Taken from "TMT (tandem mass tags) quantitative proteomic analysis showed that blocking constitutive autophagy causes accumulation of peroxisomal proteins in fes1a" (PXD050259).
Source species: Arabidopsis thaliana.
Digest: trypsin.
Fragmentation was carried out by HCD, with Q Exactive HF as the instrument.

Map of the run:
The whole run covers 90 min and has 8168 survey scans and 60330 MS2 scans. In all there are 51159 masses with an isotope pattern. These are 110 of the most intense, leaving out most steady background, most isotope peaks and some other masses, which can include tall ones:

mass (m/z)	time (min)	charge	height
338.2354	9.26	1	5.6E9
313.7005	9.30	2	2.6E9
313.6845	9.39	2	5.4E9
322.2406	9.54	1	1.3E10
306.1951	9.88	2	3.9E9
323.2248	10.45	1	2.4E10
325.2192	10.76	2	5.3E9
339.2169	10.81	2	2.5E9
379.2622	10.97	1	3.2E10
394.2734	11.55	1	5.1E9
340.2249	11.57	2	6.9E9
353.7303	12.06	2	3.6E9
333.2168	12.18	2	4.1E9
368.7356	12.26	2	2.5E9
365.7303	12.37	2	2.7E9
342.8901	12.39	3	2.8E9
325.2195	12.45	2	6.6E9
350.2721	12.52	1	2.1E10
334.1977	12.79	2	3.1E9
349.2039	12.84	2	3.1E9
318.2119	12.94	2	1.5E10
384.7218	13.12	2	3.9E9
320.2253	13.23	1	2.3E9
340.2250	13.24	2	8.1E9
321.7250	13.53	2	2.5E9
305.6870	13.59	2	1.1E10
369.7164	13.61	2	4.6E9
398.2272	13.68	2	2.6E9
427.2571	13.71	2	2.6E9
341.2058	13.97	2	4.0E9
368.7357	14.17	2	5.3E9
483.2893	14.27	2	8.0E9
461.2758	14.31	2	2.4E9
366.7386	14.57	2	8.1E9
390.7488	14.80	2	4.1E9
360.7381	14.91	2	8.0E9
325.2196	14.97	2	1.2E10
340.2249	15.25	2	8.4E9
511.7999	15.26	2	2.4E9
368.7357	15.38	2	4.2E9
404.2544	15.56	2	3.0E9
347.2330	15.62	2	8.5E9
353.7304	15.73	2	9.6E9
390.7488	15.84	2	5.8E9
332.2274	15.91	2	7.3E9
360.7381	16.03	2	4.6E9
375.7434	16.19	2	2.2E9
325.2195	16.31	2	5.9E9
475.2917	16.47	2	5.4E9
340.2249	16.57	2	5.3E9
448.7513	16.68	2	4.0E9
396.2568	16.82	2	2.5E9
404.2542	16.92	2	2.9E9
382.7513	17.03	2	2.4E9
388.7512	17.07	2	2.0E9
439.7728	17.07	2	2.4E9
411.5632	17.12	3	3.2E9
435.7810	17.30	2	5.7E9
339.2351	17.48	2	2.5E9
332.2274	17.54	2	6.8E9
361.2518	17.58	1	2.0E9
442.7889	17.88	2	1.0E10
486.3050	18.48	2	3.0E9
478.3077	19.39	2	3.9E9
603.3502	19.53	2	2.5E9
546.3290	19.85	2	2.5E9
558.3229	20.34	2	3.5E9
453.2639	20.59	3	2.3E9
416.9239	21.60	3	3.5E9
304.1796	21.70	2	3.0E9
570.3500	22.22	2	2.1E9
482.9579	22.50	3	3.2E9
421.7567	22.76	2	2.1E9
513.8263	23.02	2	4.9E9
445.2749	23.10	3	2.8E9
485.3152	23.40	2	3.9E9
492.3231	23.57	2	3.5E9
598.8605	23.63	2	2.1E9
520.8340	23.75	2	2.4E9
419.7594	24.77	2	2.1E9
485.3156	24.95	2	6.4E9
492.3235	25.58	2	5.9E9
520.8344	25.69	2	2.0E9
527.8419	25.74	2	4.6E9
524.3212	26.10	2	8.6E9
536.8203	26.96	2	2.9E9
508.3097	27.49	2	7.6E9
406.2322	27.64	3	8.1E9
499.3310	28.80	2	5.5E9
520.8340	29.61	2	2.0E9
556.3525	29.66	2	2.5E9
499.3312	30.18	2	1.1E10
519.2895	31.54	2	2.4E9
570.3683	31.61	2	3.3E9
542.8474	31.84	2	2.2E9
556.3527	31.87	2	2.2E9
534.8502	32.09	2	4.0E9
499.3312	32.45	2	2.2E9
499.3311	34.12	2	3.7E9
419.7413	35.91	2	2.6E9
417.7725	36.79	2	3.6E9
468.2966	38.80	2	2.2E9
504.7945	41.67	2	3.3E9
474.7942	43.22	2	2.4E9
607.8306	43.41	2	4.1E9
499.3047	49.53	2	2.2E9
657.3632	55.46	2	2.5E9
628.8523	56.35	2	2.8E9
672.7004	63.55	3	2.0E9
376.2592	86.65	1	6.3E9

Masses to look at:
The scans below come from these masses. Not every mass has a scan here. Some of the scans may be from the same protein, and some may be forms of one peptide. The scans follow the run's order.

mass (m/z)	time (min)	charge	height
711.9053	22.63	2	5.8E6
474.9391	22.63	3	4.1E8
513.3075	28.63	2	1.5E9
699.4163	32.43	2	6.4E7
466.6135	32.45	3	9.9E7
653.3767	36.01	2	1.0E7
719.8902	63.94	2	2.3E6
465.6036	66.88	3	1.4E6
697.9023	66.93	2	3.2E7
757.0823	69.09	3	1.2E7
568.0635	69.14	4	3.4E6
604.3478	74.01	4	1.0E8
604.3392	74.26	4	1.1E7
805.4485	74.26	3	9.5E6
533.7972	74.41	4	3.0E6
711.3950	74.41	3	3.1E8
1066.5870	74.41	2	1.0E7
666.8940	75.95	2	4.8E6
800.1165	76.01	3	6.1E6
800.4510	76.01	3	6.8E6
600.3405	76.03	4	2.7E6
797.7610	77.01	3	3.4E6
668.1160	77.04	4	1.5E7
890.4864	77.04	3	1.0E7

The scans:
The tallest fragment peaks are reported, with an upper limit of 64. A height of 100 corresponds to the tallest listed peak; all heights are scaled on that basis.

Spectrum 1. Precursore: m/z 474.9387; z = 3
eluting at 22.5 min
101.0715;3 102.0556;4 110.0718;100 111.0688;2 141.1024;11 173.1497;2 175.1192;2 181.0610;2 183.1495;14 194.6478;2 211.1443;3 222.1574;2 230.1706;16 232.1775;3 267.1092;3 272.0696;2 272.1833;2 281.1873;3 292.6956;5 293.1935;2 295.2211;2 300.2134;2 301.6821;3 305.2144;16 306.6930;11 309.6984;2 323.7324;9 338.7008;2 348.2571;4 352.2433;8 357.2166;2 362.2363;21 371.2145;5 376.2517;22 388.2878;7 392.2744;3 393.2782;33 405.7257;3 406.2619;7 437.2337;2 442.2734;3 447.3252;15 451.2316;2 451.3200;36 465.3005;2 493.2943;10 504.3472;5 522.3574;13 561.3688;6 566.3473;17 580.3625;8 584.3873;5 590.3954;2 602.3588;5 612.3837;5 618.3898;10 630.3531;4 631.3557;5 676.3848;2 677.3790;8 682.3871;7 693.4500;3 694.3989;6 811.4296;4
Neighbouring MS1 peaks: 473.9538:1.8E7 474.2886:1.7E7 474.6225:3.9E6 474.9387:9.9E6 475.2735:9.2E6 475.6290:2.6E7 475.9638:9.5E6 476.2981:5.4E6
Ranked matches:
1. (tmtpro)-GLHEC(cam)AK(tmtpro) [98%]
Source protein: Small ribosomal subunit protein eS12z (RPS12A, Q9S9P1)
Peak identities: 451.3200 = y1; 522.3574 = y2; 682.3871 = y3; 811.4296 = y4; 362.2363 = b1; 612.3837 = b3; 306.6930 = b3(2+); 371.2145 = b4(2+); 451.2316 = b5(2+); 504.3472 = y2-H2O; 447.3252 = a2; 584.3873 = a3; 267.1092 = int HE; 102.0556 = Imm-E; 110.0718 = Imm-H; 305.2144 = intact tag

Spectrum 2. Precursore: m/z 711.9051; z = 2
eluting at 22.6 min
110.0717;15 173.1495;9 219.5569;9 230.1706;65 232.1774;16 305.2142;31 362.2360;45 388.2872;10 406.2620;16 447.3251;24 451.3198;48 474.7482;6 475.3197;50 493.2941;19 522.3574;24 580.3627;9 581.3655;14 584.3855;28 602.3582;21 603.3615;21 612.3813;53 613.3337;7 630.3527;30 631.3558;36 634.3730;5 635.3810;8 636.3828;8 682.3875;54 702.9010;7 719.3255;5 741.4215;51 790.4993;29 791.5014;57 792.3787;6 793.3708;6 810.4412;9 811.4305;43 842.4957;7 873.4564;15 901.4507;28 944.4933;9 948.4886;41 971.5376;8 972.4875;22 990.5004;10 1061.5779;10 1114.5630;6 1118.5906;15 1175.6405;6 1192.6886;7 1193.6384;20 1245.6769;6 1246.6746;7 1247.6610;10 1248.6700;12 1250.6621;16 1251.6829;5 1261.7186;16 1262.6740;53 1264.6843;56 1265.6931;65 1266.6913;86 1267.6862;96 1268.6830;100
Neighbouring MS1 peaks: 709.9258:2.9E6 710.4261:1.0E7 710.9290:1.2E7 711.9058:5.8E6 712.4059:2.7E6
The same neutral mass as scan 1, in a different charge state and at about the same time. Recurring here: scan 1's b1, b3, y1, y2, y3 and y4.
Ranked matches:
1. (tmtpro)-GLHEC(cam)AK(tmtpro) [99%]
Source protein: Small ribosomal subunit protein eS12z (RPS12A, Q9S9P1)
Peak identities: 451.3198 = y1; 522.3574 = y2; 682.3875 = y3; 811.4305 = y4; 948.4886 = y5; 474.7482 = y5(2+); 1061.5779 = y6; 362.2360 = b1; 475.3197 = b2; 612.3813 = b3; 741.4215 = b4; 901.4507 = b5; 972.4875 = b6; 447.3251 = a2; 584.3855 = a3; 873.4564 = a5; 944.4933 = a6; 702.9010 = precursor-H2O(2+); 110.0717 = Imm-H; 305.2142 = intact tag

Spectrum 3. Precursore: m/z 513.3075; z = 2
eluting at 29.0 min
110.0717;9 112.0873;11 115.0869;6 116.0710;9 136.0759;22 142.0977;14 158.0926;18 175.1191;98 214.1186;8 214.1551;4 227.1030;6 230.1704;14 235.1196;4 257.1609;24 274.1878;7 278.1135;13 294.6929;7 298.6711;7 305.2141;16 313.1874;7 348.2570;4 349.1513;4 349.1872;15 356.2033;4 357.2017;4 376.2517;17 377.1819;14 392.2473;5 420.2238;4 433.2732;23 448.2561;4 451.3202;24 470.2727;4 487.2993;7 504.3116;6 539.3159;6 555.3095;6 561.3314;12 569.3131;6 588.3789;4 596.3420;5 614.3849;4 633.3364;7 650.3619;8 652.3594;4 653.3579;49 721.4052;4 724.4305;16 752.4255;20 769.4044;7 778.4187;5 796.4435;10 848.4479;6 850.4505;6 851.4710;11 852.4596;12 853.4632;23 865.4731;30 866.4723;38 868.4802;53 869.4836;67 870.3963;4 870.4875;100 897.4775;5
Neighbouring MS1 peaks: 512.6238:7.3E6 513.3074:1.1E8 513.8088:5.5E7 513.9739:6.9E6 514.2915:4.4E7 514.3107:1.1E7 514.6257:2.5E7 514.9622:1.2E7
Ranked matches:
1. (tmtpro)-AYGGVVR [99%]
Source protein: Small ribosomal subunit protein eS12z (RPS12A, Q9S9P1) (or a close relative)
Peak identities: 175.1191 = y1; 274.1878 = y2; 487.2993 = y5; 650.3619 = y6; 376.2517 = b1; 539.3159 = b2; 596.3420 = b3; 653.3579 = b4; 752.4255 = b5; 158.0926 = y1-NH3; 257.1609 = y2-NH3; 470.2727 = y5-NH3; 633.3364 = y6-NH3; 348.2570 = a1; 724.4305 = a5; 214.1186 = int GGV; 278.1135 = int YGG; 313.1874 = int GGVV; 377.1819 = int YGGV; 112.0873 = Imm-R-NH3; 136.0759 = Imm-Y; 305.2141 = intact tag

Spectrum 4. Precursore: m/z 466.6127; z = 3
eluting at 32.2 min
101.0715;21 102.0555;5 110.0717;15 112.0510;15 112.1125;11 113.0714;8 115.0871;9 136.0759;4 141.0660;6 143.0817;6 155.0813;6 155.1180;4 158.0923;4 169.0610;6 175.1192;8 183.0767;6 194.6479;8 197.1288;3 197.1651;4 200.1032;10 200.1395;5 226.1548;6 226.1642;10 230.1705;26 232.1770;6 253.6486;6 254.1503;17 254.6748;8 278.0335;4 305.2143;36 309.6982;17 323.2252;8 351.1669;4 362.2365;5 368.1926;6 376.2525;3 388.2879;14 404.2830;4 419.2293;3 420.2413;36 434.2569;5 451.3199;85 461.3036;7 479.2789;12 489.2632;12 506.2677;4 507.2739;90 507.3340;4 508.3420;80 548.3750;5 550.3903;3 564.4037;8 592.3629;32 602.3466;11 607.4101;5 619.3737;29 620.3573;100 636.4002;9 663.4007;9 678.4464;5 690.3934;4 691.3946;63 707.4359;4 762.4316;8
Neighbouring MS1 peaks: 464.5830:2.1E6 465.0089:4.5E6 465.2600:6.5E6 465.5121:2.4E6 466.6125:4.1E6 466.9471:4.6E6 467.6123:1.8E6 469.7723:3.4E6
Ranked matches:
1. (tmtpro)-DSLAAQGK(tmtpro) [99%]
Source protein: Large ribosomal subunit protein eL42z/eL42y (RPL36AA, O23290)
Peak identities: 451.3199 = y1; 226.1642 = y1(2+); 508.3420 = y2; 254.6748 = y2(2+); 636.4002 = y3; 707.4359 = y4; 420.2413 = b1; 507.2739 = b2; 620.3573 = b3; 691.3946 = b4; 762.4316 = b5; 619.3737 = y3-NH3; 489.2632 = b2-H2O; 602.3466 = b3-H2O; 479.2789 = a2; 592.3629 = a3; 663.4007 = a4; 115.0871 = int AA-CO; 143.0817 = int AA; 200.1032 = int AQ; 101.0715 = Imm-Q; 305.2143 = intact tag

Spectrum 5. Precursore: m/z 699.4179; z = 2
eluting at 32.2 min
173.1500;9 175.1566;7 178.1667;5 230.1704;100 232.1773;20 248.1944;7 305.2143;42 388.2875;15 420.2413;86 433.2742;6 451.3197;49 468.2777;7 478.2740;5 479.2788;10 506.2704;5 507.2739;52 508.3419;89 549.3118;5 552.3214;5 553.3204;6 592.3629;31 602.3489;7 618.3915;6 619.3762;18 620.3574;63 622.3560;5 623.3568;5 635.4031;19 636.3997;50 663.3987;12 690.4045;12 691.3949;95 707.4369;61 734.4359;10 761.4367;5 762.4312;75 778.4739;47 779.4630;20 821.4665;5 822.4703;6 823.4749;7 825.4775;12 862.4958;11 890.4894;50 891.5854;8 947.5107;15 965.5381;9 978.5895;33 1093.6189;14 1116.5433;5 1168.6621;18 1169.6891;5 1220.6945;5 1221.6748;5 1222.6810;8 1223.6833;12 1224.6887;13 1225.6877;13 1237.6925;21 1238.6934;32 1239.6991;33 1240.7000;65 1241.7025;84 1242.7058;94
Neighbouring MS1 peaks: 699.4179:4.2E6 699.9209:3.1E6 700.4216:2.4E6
The same neutral mass as scan 4, at another charge and at about the same time. Recurring here: scan 4's b2, b3, b4, b5, y1, y2, y3 and y4.
Ranked matches:
1. (tmtpro)-DSLAAQGK(tmtpro) [99%]
Source protein: Large ribosomal subunit protein eL42z/eL42y (RPL36AA, O23290)
Peak identities: 451.3197 = y1; 508.3419 = y2; 636.3997 = y3; 707.4369 = y4; 778.4739 = y5; 978.5895 = y7; 420.2413 = b1; 507.2739 = b2; 620.3574 = b3; 691.3949 = b4; 762.4312 = b5; 890.4894 = b6; 947.5107 = b7; 618.3915 = y3-H2O; 619.3762 = y3-NH3; 602.3489 = b3-H2O; 479.2788 = a2; 592.3629 = a3; 663.3987 = a4; 734.4359 = a5; 862.4958 = a6; 690.4045 = precursor-H2O(2+); 305.2143 = intact tag

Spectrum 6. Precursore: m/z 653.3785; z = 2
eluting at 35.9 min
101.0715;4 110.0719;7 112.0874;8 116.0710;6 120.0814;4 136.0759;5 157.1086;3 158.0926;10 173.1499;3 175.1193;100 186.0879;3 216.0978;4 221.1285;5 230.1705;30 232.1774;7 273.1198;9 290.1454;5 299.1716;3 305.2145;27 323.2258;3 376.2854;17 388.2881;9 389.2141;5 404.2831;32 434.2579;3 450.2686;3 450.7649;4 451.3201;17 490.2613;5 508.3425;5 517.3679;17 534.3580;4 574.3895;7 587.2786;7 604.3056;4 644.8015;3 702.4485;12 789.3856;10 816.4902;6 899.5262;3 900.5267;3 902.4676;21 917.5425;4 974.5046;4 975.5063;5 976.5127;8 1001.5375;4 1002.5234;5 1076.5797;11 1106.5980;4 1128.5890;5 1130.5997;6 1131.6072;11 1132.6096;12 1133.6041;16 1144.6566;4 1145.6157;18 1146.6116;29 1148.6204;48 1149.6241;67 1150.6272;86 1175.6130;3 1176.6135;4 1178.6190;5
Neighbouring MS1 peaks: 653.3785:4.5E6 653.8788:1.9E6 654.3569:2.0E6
Ranked matches:
1. (tmtpro)-VLGQNTVDR [99%]
Source protein: 25S rRNA (cytosine-C(5))-methyltransferase NOP2A (NOP2A, Q9FG73)
Peak identities: 175.1193 = y1; 290.1454 = y2; 389.2141 = y3; 490.2613 = y4; 604.3056 = y5; 789.3856 = y7; 902.4676 = y8; 404.2831 = b1; 517.3679 = b2; 574.3895 = b3; 702.4485 = b4; 816.4902 = b5; 917.5425 = b6; 157.1086 = y1-H2O; 158.0926 = y1-NH3; 273.1198 = y2-NH3; 587.2786 = y5-NH3; 899.5262 = b6-H2O; 376.2854 = a1; 299.1716 = int LGQ; 101.0715 = Imm-Q; 112.0874 = Imm-R-NH3; 305.2145 = intact tag; 900.5267 = b6-H2O M+1

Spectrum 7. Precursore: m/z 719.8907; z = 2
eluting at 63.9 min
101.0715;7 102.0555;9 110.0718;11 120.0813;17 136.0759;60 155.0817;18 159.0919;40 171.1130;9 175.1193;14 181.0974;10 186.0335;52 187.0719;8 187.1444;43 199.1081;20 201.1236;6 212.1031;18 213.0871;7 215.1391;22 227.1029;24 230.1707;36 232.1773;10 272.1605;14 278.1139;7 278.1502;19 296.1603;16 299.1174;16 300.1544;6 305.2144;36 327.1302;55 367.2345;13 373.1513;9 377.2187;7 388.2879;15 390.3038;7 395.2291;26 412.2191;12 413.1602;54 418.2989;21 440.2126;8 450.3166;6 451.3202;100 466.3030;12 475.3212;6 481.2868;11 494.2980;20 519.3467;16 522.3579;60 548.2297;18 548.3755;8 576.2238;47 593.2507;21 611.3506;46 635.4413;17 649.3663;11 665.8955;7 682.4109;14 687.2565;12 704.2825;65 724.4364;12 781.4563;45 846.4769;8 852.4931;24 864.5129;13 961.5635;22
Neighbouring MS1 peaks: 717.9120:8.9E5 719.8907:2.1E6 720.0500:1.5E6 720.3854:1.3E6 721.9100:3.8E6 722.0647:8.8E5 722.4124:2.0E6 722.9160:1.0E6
Ranked matches:
1. TLGEWAGLC(cam)K(tmtpro) [99%]
Source protein: Small ribosomal subunit protein eS12z (RPS12A, Q9S9P1) (or a close relative)
Peak identities: 451.3202 = y1; 611.3506 = y2; 724.4364 = y3; 781.4563 = y4; 852.4931 = y5; 215.1391 = b2; 272.1605 = b3; 187.1444 = a2; 300.1544 = int LGE; 373.1513 = int GEW; 102.0555 = Imm-E; 159.0919 = Imm-W; 305.2144 = intact tag

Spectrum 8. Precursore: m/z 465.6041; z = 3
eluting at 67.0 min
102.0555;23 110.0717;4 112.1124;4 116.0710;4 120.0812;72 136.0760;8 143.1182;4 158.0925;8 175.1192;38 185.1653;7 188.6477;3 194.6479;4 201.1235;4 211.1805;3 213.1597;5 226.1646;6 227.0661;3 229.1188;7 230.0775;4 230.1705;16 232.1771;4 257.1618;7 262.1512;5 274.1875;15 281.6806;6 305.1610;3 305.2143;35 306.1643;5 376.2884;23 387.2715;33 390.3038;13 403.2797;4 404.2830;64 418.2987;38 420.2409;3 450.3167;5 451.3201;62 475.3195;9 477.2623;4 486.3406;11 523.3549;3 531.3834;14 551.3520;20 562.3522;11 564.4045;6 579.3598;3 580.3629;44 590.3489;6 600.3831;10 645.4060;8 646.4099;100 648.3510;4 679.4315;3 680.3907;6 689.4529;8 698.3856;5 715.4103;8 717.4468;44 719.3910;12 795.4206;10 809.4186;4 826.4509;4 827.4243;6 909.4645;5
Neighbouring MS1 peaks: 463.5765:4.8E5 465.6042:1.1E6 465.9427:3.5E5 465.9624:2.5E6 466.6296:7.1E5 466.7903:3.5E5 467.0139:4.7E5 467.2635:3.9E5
Ranked matches:
1. (tmtpro)-VFEDNVLVR [99%]
Source protein: Putative 4-hydroxy-4-methyl-2-oxoglutarate aldolase 3 (At5g56260, Q9FH13)
Peak identities: 175.1192 = y1; 274.1875 = y2; 387.2715 = y3; 486.3406 = y4; 600.3831 = y5; 715.4103 = y6; 404.2830 = b1; 551.3520 = b2; 680.3907 = b3; 795.4206 = b4; 909.4645 = b5; 158.0925 = y1-NH3; 257.1618 = y2-NH3; 698.3856 = y6-NH3; 827.4243 = y7-NH3; 376.2884 = a1; 523.3549 = a2; 102.0555 = Imm-E; 120.0812 = Imm-F; 305.2143 = intact tag

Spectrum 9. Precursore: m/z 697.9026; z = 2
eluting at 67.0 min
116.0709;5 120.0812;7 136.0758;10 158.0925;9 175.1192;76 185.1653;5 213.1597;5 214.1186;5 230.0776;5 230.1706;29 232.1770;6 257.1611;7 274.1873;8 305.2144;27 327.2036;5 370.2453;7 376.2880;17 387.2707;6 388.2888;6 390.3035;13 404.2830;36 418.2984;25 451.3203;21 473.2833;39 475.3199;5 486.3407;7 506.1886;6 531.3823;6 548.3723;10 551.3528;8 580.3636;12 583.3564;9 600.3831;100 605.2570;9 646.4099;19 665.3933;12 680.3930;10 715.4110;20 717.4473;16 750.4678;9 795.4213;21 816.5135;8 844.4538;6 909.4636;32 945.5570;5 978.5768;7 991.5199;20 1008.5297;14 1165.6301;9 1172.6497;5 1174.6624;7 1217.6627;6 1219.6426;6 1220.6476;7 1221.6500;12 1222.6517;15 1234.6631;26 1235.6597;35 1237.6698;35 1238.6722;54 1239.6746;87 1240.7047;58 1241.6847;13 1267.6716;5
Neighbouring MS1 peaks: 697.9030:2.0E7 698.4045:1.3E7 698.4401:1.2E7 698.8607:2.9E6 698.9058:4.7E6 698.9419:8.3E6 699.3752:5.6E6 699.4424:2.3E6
Same neutral mass as scan 8, at another charge and at about the same time. Shared peaks include scan 8's b4, b5, y1, y2, y3, y4, y5 and y6.
Ranked matches:
1. (tmtpro)-VFEDNVLVR [99%]
Source protein: Putative 4-hydroxy-4-methyl-2-oxoglutarate aldolase 3 (At5g56260, Q9FH13)
Peak identities: 175.1192 = y1; 274.1873 = y2; 387.2707 = y3; 486.3407 = y4; 600.3831 = y5; 715.4110 = y6; 844.4538 = y7; 991.5199 = y8; 404.2830 = b1; 551.3528 = b2; 680.3930 = b3; 795.4213 = b4; 909.4636 = b5; 1008.5297 = b6; 158.0925 = y1-NH3; 257.1611 = y2-NH3; 370.2453 = y3-NH3; 583.3564 = y5-NH3; 376.2880 = a1; 327.2036 = int NVL; 506.1886 = int FEDN; 120.0812 = Imm-F; 305.2144 = intact tag
Probably mixed in: (tmtpro)-ILDAVEK(tmtpro) [z=2] - 451.3203 = y1; 531.3823 = b2; 580.3636 = y2; 646.4099 = b3; 717.4473 = b4; 750.4678 = y4; 816.5135 = b5; 945.5570 = b6; 978.5768 = y6

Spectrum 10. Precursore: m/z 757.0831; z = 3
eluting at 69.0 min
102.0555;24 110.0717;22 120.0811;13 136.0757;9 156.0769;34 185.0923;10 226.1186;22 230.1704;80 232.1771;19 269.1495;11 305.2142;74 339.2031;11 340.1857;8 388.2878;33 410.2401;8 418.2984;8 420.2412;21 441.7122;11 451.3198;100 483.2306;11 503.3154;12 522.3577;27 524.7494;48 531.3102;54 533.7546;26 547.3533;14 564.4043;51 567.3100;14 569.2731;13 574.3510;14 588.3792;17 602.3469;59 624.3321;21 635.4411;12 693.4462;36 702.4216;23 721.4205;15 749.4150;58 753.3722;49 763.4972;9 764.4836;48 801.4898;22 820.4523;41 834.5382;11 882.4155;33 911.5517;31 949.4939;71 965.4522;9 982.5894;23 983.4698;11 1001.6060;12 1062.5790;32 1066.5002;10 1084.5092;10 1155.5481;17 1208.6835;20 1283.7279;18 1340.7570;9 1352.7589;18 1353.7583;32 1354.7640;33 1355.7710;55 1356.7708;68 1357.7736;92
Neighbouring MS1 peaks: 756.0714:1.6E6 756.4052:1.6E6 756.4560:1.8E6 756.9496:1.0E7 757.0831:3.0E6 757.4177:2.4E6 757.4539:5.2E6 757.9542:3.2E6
Ranked matches:
1. (tmtpro)-DFGEETTALSIVNK(tmtpro)H [99%]
Source protein: Small ribosomal subunit protein eS12z (RPS12A, Q9S9P1)
Peak identities: 156.0769 = y1; 588.3792 = y2; 702.4216 = y3; 801.4898 = y4; 1001.6060 = y6; 420.2412 = b1; 567.3100 = b2; 624.3321 = b3; 753.3722 = b4; 882.4155 = b5; 983.4698 = b6; 1084.5092 = b7; 1155.5481 = b8; 965.4522 = b6-H2O; 1066.5002 = b7-H2O; 102.0555 = Imm-E; 110.0717 = Imm-H; 120.0811 = Imm-F; 305.2142 = intact tag

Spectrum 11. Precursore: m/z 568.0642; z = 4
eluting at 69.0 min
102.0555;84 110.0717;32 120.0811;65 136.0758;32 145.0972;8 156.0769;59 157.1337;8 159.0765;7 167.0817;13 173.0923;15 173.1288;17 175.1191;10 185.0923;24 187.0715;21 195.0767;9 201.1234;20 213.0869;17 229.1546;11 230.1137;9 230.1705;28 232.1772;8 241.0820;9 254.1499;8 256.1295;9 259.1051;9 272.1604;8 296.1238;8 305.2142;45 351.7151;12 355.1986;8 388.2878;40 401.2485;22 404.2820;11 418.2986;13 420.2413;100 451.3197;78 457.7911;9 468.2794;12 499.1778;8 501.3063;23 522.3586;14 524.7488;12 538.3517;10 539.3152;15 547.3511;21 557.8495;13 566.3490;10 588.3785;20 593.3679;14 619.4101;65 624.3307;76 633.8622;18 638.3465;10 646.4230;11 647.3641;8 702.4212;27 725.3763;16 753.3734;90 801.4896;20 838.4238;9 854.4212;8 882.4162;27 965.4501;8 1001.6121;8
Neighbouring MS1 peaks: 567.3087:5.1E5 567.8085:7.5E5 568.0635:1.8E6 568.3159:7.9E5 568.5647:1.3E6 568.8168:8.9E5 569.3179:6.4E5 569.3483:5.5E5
The same neutral mass as scan 10, in a different charge state and at about the same time. Recurring here: that scan's b3, b4, b5, y1, y2, y3, y4 and y6.
Ranked matches:
1. (tmtpro)-DFGEETTALSIVNK(tmtpro)H [99%]
Source protein: Small ribosomal subunit protein eS12z (RPS12A, Q9S9P1)
Peak identities: 156.0769 = y1; 588.3785 = y2; 702.4212 = y3; 351.7151 = y3(2+); 801.4896 = y4; 401.2485 = y4(2+); 457.7911 = y5(2+); 1001.6121 = y6; 501.3063 = y6(2+); 557.8495 = y7(2+); 593.3679 = y8(2+); 420.2413 = b1; 624.3307 = b3; 753.3734 = b4; 882.4162 = b5; 965.4501 = b6-H2O; 539.3152 = a2; 725.3763 = a4; 854.4212 = a5; 145.0972 = int TA-CO; 159.0765 = int GE-CO; 173.0923 = int TA; 173.1288 = int LS-CO; 187.0715 = int GE; 201.1234 = int LS; 254.1499 = int ALS-H2O; 272.1604 = int ALS; 547.3511 = int NK(tmtpro); 646.4230 = int VNK(tmtpro); 102.0555 = Imm-E; 110.0717 = Imm-H; 120.0811 = Imm-F; 305.2142 = intact tag

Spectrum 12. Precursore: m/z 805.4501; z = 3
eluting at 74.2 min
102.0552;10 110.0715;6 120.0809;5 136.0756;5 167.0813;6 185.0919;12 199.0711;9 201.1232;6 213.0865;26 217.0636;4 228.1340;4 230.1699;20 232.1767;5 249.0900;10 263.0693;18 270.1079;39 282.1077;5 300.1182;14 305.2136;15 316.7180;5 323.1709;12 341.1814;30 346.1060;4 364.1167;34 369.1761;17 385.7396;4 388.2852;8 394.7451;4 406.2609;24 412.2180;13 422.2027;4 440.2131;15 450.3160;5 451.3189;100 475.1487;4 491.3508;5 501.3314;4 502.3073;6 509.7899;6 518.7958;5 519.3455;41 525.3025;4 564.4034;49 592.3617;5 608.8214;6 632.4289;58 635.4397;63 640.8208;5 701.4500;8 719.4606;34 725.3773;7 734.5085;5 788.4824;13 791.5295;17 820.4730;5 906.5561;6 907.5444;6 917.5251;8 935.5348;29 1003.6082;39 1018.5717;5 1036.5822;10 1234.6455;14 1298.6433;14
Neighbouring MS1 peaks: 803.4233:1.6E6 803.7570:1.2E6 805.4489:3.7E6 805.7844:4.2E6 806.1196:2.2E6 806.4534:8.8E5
Ranked matches:
1. (tmtpro)-TILSSETM(ox)DIPDGVAIK(tmtpro) [99%]
Source protein: Large ribosomal subunit protein uL6x (RPL9D, Q9SZX9)
Peak identities: 451.3189 = y1; 564.4034 = y2; 635.4397 = y3; 734.5085 = y4; 791.5295 = y5; 906.5561 = y6; 1003.6082 = y7; 502.3073 = y7(2+); 406.2609 = b1; 519.3455 = b2; 632.4289 = b3; 719.4606 = b4; 935.5348 = b6; 1036.5822 = b7; 1298.6433 = b9; 501.3314 = b2-H2O; 701.4500 = b4-H2O; 788.4824 = b5-H2O; 917.5251 = b6-H2O; 1018.5717 = b7-H2O; 1234.6455 = b9-CH4SO; 491.3508 = a2; 907.5444 = a6; 185.0919 = int PD-CO; 201.1232 = int LS; 213.0865 = int PD; 228.1340 = int GVA; 249.0900 = int TM(ox); 263.0693 = int M(ox)D; 270.1079 = int PDG; 346.1060 = int TM(ox)D-H2O; 364.1167 = int TM(ox)D; 369.1761 = int PDGV; 440.2131 = int PDGVA; 102.0552 = Imm-E; 305.2136 = intact tag

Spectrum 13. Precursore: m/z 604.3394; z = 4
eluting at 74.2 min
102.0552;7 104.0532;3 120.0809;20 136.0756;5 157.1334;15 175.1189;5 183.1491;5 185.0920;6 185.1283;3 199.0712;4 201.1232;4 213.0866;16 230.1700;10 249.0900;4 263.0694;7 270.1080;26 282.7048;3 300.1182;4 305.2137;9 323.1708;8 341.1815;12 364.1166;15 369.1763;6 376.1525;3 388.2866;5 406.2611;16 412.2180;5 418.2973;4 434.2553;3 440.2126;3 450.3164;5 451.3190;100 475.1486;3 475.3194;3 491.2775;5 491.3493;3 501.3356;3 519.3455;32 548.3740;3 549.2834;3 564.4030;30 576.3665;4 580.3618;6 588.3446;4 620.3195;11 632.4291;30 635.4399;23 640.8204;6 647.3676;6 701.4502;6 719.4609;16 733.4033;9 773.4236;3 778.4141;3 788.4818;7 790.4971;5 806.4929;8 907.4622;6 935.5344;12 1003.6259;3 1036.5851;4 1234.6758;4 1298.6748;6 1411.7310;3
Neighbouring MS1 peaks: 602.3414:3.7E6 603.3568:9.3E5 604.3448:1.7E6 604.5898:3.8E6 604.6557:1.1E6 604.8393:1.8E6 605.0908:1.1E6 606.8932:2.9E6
The same neutral mass as scan 12, in a different charge state and at about the same time. The peaks in common include that scan's b2, b3, b4, b6, b7, y1, y2 and y3.
Ranked matches:
1. (tmtpro)-TILSSETM(ox)DIPDGVAIK(tmtpro) [99%]
Source protein: Large ribosomal subunit protein uL6x (RPL9D, Q9SZX9)
Peak identities: 451.3190 = y1; 564.4030 = y2; 282.7048 = y2(2+); 635.4399 = y3; 406.2611 = b1; 519.3455 = b2; 632.4291 = b3; 719.4609 = b4; 806.4929 = b5; 935.5344 = b6; 1036.5851 = b7; 1411.7310 = b10; 501.3356 = b2-H2O; 701.4502 = b4-H2O; 788.4818 = b5-H2O; 491.3493 = a2; 157.1334 = int AI-CO; 185.0920 = int PD-CO; 185.1283 = int AI; 201.1232 = int LS; 213.0866 = int PD; 249.0900 = int TM(ox); 263.0694 = int M(ox)D; 270.1080 = int PDG; 364.1166 = int TM(ox)D; 369.1763 = int PDGV; 376.1525 = int M(ox)DI; 440.2126 = int PDGVA; 102.0552 = Imm-E; 104.0532 = Imm-M; 305.2137 = intact tag

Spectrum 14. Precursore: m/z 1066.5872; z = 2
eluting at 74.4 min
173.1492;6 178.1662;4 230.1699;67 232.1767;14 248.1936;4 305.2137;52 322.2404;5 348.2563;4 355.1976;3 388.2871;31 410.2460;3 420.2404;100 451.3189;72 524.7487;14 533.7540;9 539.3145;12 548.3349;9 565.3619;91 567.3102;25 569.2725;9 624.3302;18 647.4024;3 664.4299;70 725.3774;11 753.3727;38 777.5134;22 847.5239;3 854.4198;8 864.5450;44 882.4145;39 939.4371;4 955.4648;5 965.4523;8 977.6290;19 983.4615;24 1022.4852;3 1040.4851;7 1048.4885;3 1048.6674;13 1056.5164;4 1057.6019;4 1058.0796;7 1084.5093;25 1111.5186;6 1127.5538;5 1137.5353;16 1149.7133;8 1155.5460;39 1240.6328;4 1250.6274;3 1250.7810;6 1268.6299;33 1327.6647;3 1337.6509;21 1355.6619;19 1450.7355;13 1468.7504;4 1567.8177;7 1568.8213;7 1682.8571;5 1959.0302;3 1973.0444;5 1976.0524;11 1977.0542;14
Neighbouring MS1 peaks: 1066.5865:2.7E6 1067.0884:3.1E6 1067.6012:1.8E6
Against scan 10, this peptide measures about 137.07 Da lighter. The peaks in common include scan 10's b1, b2, b3, b4, b5, b6, b7 and b8. Moved by the same mass: scan 10's y2 to 451.3189 (y1 here), y3 to 565.3619 (y2 here), y4 to 664.4299 (y3 here), y6 to 864.5450 (y5 here).
Ranked matches:
1. (tmtpro)-DFGEETTALSIVNK(tmtpro) [99%]
Source protein: Small ribosomal subunit protein eS12z (RPS12A, Q9S9P1)
Peak identities: 451.3189 = y1; 565.3619 = y2; 664.4299 = y3; 777.5134 = y4; 864.5450 = y5; 977.6290 = y6; 1048.6674 = y7; 1149.7133 = y8; 420.2404 = b1; 567.3102 = b2; 624.3302 = b3; 753.3727 = b4; 882.4145 = b5; 983.4615 = b6; 1084.5093 = b7; 1155.5460 = b8; 1268.6299 = b9; 1355.6619 = b10; 1468.7504 = b11; 1567.8177 = b12; 548.3349 = y2-NH3; 647.4024 = y3-NH3; 847.5239 = y5-NH3; 965.4523 = b6-H2O; 1137.5353 = b8-H2O; 1250.6274 = b9-H2O; 1337.6509 = b10-H2O; 1450.7355 = b11-H2O; 539.3145 = a2; 725.3774 = a4; 854.4198 = a5; 955.4648 = a6; 1056.5164 = a7; 1127.5538 = a8; 1240.6328 = a9; 1327.6647 = a10; 1058.0796 = precursor-NH3(2+); 305.2137 = intact tag; 1568.8213 = b12 M+1

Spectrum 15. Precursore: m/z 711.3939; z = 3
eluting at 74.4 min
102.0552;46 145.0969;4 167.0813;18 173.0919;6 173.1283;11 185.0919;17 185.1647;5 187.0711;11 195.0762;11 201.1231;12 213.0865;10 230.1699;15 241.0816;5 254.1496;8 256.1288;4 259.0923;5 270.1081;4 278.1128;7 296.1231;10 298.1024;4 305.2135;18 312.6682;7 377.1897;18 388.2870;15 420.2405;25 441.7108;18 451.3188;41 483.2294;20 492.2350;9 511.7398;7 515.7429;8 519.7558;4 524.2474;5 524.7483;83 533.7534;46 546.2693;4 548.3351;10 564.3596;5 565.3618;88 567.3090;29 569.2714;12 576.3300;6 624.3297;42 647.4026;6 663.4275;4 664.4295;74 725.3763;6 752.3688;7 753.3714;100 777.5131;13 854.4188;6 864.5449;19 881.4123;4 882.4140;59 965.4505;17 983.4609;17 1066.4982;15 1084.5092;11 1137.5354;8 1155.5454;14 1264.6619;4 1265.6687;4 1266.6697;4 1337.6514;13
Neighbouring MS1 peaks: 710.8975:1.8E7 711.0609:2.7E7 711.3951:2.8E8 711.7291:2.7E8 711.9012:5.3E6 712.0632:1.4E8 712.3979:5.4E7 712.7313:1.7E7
The same neutral mass as scan 14, at another charge and at about the same time. Shared peaks include scan 14's b6, b7, b8, y1, y2, y3, y4 and y5.
Ranked matches:
1. (tmtpro)-DFGEETTALSIVNK(tmtpro) [99%]
Source protein: Small ribosomal subunit protein eS12z (RPS12A, Q9S9P1)
Peak identities: 451.3188 = y1; 565.3618 = y2; 664.4295 = y3; 777.5131 = y4; 864.5449 = y5; 420.2405 = b1; 567.3090 = b2; 624.3297 = b3; 753.3714 = b4; 882.4140 = b5; 983.4609 = b6; 1084.5092 = b7; 1155.5454 = b8; 548.3351 = y2-NH3; 647.4026 = y3-NH3; 965.4505 = b6-H2O; 1066.4982 = b7-H2O; 1137.5354 = b8-H2O; 1337.6514 = b10-H2O; 725.3763 = a4; 854.4188 = a5; 145.0969 = int TA-CO; 173.0919 = int TA; 173.1283 = int LS-CO; 187.0711 = int GE; 201.1231 = int LS; 241.0816 = int EE-H2O; 259.0923 = int EE; 102.0552 = Imm-E; 305.2135 = intact tag

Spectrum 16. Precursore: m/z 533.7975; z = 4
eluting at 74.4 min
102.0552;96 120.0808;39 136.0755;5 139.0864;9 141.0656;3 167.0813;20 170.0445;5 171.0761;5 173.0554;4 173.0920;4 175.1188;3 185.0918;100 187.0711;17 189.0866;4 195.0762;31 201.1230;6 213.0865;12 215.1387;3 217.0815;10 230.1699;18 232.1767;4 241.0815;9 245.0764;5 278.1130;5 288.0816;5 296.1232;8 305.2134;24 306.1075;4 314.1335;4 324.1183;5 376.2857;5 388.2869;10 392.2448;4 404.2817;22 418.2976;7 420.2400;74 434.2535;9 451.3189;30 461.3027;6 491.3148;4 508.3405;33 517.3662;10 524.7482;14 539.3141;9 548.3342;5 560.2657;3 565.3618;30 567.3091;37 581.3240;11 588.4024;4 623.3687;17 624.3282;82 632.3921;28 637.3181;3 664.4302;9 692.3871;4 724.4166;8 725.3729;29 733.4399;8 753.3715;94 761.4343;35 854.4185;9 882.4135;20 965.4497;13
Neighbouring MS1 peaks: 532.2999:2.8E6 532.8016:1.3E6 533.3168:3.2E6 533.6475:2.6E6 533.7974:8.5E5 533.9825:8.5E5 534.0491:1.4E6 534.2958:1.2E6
The same neutral mass as scan 15, in a different charge state and at about the same time. Shared peaks include scan 15's b1, b2, b3, b4, b5, y1, y2 and y3.
Ranked matches:
1. (tmtpro)-DFGEETTALSIVNK(tmtpro) [99%]
Source protein: Small ribosomal subunit protein eS12z (RPS12A, Q9S9P1)
Peak identities: 451.3189 = y1; 565.3618 = y2; 664.4302 = y3; 420.2400 = b1; 567.3091 = b2; 624.3282 = b3; 753.3715 = b4; 882.4135 = b5; 548.3342 = y2-NH3; 965.4497 = b6-H2O; 392.2448 = a1; 539.3141 = a2; 725.3729 = a4; 854.4185 = a5; 102.0552 = Imm-E; 120.0808 = Imm-F; 305.2134 = intact tag

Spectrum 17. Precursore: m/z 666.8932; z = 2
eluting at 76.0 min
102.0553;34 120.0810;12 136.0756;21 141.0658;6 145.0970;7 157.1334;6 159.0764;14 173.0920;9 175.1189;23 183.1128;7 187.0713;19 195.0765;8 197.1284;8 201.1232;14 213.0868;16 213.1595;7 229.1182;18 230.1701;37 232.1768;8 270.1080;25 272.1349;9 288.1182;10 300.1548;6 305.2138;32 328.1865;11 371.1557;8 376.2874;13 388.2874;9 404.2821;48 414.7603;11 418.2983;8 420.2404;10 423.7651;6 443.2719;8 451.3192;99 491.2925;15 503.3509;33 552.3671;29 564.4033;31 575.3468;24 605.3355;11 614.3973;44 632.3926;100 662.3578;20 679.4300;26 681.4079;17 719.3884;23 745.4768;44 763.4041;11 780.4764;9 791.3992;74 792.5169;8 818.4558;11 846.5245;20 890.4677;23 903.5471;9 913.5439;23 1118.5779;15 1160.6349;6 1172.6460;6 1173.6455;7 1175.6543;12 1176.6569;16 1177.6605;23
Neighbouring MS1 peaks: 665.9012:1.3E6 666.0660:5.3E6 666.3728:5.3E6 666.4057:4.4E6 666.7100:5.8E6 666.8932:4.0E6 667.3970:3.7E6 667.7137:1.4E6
Ranked matches:
1. (tmtpro)-DLADVLLNR [90%]
Source protein: 25S rRNA (cytosine-C(5))-methyltransferase NOP2A (NOP2A, Q9FG73)
Peak identities: 175.1189 = y1; 614.3973 = y5; 913.5439 = y8; 420.2404 = b1; 719.3884 = b4; 818.4558 = b5; 272.1349 = y2-NH3; 305.2138 = intact tag
Probably mixed in: (tmtpro)-WNGEVLDVVETK(tmtpro) [z=3] - 451.3192 = y1; 552.3671 = y2; 605.3355 = b2; 662.3578 = b3; 681.4079 = y3; 780.4764 = y4; 791.3992 = b4; 890.4677 = b5; 1118.5779 = b7

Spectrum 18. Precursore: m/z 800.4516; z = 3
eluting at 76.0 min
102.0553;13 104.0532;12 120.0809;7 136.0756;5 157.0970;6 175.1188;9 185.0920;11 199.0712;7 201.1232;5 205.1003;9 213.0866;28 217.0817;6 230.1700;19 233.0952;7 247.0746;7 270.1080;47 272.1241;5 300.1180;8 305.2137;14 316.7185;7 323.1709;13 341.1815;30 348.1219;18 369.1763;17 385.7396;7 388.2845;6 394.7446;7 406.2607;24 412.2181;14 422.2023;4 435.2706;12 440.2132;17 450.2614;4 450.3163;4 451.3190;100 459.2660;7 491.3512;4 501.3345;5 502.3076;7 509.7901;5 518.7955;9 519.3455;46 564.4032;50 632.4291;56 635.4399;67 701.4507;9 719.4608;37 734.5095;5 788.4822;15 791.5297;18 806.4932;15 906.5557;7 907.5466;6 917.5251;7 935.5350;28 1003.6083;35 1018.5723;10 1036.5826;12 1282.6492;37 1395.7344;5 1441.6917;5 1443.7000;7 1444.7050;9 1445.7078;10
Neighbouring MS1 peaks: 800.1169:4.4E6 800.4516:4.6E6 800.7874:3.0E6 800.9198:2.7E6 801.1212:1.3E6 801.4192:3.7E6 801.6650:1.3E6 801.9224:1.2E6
Ranked matches:
1. (tmtpro)-TILSSETMDIPDGVAIK(tmtpro) with an M+1 precursor [99%]
Source protein: Large ribosomal subunit protein uL6x (RPL9D, Q9SZX9)
Peak identities: 451.3190 = y1; 564.4032 = y2; 635.4399 = y3; 734.5095 = y4; 791.5297 = y5; 906.5557 = y6; 1003.6083 = y7; 502.3076 = y7(2+); 406.2607 = b1; 519.3455 = b2; 632.4291 = b3; 719.4608 = b4; 806.4932 = b5; 935.5350 = b6; 1036.5826 = b7; 1282.6492 = b9; 1395.7344 = b10; 501.3345 = b2-H2O; 701.4507 = b4-H2O; 788.4822 = b5-H2O; 917.5251 = b6-H2O; 1018.5723 = b7-H2O; 491.3512 = a2; 907.5466 = a6; 157.0970 = int GV; 185.0920 = int PD-CO; 199.0712 = int SE-H2O; 201.1232 = int LS; 205.1003 = int TM-CO; 213.0866 = int PD; 217.0817 = int SE; 233.0952 = int TM; 247.0746 = int MD; 270.1080 = int PDG; 272.1241 = int DGV; 348.1219 = int TMD; 369.1763 = int PDGV; 440.2132 = int PDGVA; 102.0553 = Imm-E; 104.0532 = Imm-M; 305.2137 = intact tag

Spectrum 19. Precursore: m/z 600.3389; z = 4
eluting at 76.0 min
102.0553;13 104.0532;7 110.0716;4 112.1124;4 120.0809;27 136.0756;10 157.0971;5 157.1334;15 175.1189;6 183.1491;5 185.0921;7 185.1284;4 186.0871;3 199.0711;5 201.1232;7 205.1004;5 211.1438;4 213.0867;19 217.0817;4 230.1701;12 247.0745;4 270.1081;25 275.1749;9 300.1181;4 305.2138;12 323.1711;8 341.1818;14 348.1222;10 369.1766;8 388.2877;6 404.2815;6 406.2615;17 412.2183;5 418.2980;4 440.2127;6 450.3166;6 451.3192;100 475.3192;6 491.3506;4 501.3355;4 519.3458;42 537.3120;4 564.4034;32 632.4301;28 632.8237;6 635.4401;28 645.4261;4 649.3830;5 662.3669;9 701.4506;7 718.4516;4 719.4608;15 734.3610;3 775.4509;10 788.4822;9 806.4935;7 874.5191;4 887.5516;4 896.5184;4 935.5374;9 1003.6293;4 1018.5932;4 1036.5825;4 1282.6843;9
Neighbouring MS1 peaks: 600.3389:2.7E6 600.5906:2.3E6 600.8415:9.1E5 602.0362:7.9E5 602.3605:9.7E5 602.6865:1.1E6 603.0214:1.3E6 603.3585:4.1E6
Relative to scan 12, this peptide measures about 16.00 Da lighter. The peaks in common include that scan's b2, b3, b4, b6, b7, y1, y2 and y3.
Ranked matches:
1. (tmtpro)-TILSSETMDIPDGVAIK(tmtpro) [99%]
Source protein: Large ribosomal subunit protein uL6x (RPL9D, Q9SZX9)
Peak identities: 451.3192 = y1; 564.4034 = y2; 635.4401 = y3; 406.2615 = b1; 519.3458 = b2; 632.4301 = b3; 719.4608 = b4; 806.4935 = b5; 935.5374 = b6; 1036.5825 = b7; 501.3355 = b2-H2O; 701.4506 = b4-H2O; 788.4822 = b5-H2O; 491.3506 = a2; 157.0971 = int GV; 157.1334 = int AI-CO; 183.1491 = int IP-CO; 185.0921 = int PD-CO; 185.1284 = int AI; 199.0711 = int SE-H2O; 201.1232 = int LS; 211.1438 = int IP; 213.0867 = int PD; 217.0817 = int SE; 247.0745 = int MD; 270.1081 = int PDG; 348.1222 = int TMD; 369.1766 = int PDGV; 440.2127 = int PDGVA; 102.0553 = Imm-E; 104.0532 = Imm-M; 305.2138 = intact tag

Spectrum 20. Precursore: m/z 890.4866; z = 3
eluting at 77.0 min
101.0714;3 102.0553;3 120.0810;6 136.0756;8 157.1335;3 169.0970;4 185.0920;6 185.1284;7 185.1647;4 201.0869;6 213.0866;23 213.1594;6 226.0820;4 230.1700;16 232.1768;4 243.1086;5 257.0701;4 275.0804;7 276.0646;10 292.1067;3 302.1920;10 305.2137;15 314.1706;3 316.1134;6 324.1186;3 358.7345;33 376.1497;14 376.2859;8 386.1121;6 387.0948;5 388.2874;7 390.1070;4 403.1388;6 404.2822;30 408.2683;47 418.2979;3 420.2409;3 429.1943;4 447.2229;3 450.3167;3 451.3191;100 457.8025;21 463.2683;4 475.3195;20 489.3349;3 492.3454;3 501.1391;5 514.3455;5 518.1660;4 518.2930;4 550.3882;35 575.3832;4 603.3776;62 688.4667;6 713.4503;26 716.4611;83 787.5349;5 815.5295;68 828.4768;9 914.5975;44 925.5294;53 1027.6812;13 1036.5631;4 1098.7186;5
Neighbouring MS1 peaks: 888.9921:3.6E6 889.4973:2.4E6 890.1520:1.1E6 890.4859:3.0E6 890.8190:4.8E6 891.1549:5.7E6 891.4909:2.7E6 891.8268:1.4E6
Ranked matches:
1. (tmtpro)-VAQLVVLAEDC(cam)NQPDYVK(tmtpro) [99%]
Source protein: Small ribosomal subunit protein eS12z (RPS12A, Q9S9P1)
Peak identities: 451.3191 = y1; 550.3882 = y2; 713.4503 = y3; 828.4768 = y4; 925.5294 = y5; 463.2683 = y5(2+); 404.2822 = b1; 475.3195 = b2; 603.3776 = b3; 716.4611 = b4; 815.5295 = b5; 914.5975 = b6; 1027.6812 = b7; 1098.7186 = b8; 1036.5631 = y6-NH3; 518.2930 = y6-H2O(2+); 376.2859 = a1; 575.3832 = a3; 688.4667 = a4; 787.5349 = a5; 157.1335 = int LA-CO; 185.0920 = int PD-CO; 185.1284 = int LA; 185.1647 = int LV-CO; 201.0869 = int AE; 213.0866 = int PD; 213.1594 = int LV; 243.1086 = int NQ; 275.0804 = int C(cam)N; 276.0646 = int DC(cam); 314.1706 = int LAE; 316.1134 = int AED; 376.1497 = int PDY; 390.1070 = int DC(cam)N; 403.1388 = int C(cam)NQ; 429.1943 = int LAED; 518.1660 = int DC(cam)NQ; 101.0714 = Imm-Q; 102.0553 = Imm-E; 136.0756 = Imm-Y; 305.2137 = intact tag

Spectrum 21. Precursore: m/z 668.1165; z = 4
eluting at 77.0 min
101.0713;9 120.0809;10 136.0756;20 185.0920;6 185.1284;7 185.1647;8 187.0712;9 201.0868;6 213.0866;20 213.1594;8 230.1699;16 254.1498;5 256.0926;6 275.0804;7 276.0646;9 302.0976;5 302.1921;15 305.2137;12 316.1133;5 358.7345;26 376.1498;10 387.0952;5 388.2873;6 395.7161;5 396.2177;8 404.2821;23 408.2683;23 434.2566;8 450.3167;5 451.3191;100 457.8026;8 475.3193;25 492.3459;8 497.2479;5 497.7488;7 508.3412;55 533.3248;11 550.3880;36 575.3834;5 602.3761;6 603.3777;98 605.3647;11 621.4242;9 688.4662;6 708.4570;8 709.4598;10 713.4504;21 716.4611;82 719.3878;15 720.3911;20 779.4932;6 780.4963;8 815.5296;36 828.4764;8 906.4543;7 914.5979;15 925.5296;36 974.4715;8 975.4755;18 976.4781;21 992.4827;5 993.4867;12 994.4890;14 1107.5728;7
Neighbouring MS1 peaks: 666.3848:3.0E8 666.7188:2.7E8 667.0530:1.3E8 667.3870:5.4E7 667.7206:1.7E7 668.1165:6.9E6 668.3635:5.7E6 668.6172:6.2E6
The same neutral mass as scan 20, at another charge and at about the same time. The peaks in common include scan 20's b4, b5, b6, y1, y2, y3, y4 and y5.
Ranked matches:
1. (tmtpro)-VAQLVVLAEDC(cam)NQPDYVK(tmtpro) [99%]
Source protein: Small ribosomal subunit protein eS12z (RPS12A, Q9S9P1)
Peak identities: 451.3191 = y1; 550.3880 = y2; 713.4504 = y3; 828.4764 = y4; 925.5296 = y5; 404.2821 = b1; 475.3193 = b2; 603.3777 = b3; 716.4611 = b4; 815.5296 = b5; 914.5979 = b6; 575.3834 = a3; 688.4662 = a4; 185.0920 = int PD-CO; 185.1284 = int LA; 185.1647 = int LV-CO; 201.0868 = int AE; 213.0866 = int PD; 213.1594 = int LV; 275.0804 = int C(cam)N; 276.0646 = int DC(cam); 316.1133 = int AED; 376.1498 = int PDY; 101.0713 = Imm-Q; 136.0756 = Imm-Y; 305.2137 = intact tag

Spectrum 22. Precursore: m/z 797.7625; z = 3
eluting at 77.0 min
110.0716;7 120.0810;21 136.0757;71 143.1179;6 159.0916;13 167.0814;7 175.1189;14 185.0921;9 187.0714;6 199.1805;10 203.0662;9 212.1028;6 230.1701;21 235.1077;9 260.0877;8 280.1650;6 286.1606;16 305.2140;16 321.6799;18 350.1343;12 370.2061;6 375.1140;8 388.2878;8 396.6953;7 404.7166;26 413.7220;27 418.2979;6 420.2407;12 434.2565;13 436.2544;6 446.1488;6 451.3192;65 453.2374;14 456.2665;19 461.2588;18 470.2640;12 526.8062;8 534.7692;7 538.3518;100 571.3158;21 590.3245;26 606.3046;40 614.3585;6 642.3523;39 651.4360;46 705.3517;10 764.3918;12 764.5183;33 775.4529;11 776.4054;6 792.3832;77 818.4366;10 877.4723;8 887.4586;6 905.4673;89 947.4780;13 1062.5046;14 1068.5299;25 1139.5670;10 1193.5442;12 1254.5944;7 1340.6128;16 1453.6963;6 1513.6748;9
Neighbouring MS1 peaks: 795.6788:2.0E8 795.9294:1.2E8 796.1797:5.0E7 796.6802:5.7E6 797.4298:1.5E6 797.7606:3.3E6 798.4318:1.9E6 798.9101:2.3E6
Ranked matches:
1. (tmtpro)-DGEWLYADSDGILISK(tmtpro) with an M+1 precursor [99%]
Source protein: Putative 4-hydroxy-4-methyl-2-oxoglutarate aldolase 3 (At5g56260, Q9FH13)
Peak identities: 451.3192 = y1; 538.3518 = y2; 651.4360 = y3; 764.5183 = y4; 420.2407 = b1; 606.3046 = b3; 792.3832 = b4; 905.4673 = b5; 1068.5299 = b6; 1139.5670 = b7; 1254.5944 = b8; 1513.6748 = b11; 887.4586 = b5-H2O; 764.3918 = a4; 877.4723 = a5; 187.0714 = int GE; 203.0662 = int DS; 235.1077 = int YA; 260.0877 = int SDG; 350.1343 = int YAD; 375.1140 = int DSDG; 136.0757 = Imm-Y; 159.0916 = Imm-W; 305.2140 = intact tag

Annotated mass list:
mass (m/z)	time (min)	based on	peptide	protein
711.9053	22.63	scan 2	(tmtpro)-GLHEC(cam)AK(tmtpro)	RPS12A
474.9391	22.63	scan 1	(tmtpro)-GLHEC(cam)AK(tmtpro)	RPS12A
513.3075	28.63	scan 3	(tmtpro)-AYGGVVR	RPS12A (or a close relative)
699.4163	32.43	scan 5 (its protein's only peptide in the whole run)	(tmtpro)-DSLAAQGK(tmtpro)	RPL36AA (rests on one peptide)
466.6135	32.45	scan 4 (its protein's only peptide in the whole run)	(tmtpro)-DSLAAQGK(tmtpro)	RPL36AA (rests on one peptide)
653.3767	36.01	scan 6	(tmtpro)-VLGQNTVDR	NOP2A
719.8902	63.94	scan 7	TLGEWAGLC(cam)K(tmtpro)	RPS12A (or a close relative)
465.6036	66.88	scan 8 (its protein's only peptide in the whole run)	(tmtpro)-VFEDNVLVR	At5g56260 (rests on one peptide)
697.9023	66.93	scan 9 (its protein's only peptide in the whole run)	(tmtpro)-VFEDNVLVR	At5g56260 (rests on one peptide)
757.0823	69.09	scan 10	(tmtpro)-DFGEETTALSIVNK(tmtpro)H	RPS12A
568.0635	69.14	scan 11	(tmtpro)-DFGEETTALSIVNK(tmtpro)H	RPS12A
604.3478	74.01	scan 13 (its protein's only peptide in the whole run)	(tmtpro)-TILSSETM(ox)DIPDGVAIK(tmtpro)	RPL9D (rests on one peptide)
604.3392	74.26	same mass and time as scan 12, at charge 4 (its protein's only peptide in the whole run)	(tmtpro)-TILSSETM(ox)DIPDGVAIK(tmtpro)	RPL9D (rests on one peptide)
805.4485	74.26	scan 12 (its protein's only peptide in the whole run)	(tmtpro)-TILSSETM(ox)DIPDGVAIK(tmtpro)	RPL9D (rests on one peptide)
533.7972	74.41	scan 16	(tmtpro)-DFGEETTALSIVNK(tmtpro)	RPS12A
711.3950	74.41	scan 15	(tmtpro)-DFGEETTALSIVNK(tmtpro)	RPS12A
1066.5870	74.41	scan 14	(tmtpro)-DFGEETTALSIVNK(tmtpro)	RPS12A
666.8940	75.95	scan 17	(tmtpro)-DLADVLLNR	NOP2A
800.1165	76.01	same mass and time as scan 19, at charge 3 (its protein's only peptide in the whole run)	(tmtpro)-TILSSETMDIPDGVAIK(tmtpro)	RPL9D (rests on one peptide)
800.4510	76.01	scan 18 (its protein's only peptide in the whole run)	(tmtpro)-TILSSETMDIPDGVAIK(tmtpro) with an M+1 precursor	RPL9D (rests on one peptide)
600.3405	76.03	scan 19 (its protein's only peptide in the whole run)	(tmtpro)-TILSSETMDIPDGVAIK(tmtpro)	RPL9D (rests on one peptide)
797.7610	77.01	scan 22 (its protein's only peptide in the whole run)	(tmtpro)-DGEWLYADSDGILISK(tmtpro) with an M+1 precursor	At5g56260 (rests on one peptide)
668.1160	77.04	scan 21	(tmtpro)-VAQLVVLAEDC(cam)NQPDYVK(tmtpro)	RPS12A
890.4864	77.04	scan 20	(tmtpro)-VAQLVVLAEDC(cam)NQPDYVK(tmtpro)	RPS12A

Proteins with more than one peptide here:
- Scans 1, 2, 3, 7, 10, 11, 14, 15, 16, 20 and 21: 6 peptides of Small ribosomal subunit protein eS12z (RPS12A, Q9S9P1). These scans cover residues 40-53, 59-76, 97-106 and 126-140 of its 144 residues. 2 of the peptides could also come from a close relative.
- Scans 6 and 17: 2 peptides of 25S rRNA (cytosine-C(5))-methyltransferase NOP2A (NOP2A, Q9FG73). These scans cover residues 298-306 and 425-433 of its 682 residues.
- Scans 8, 9 and 22: 2 peptides of Putative 4-hydroxy-4-methyl-2-oxoglutarate aldolase 3 (At5g56260, Q9FH13). These scans cover residues 47-55 and 146-161 of its 166 residues.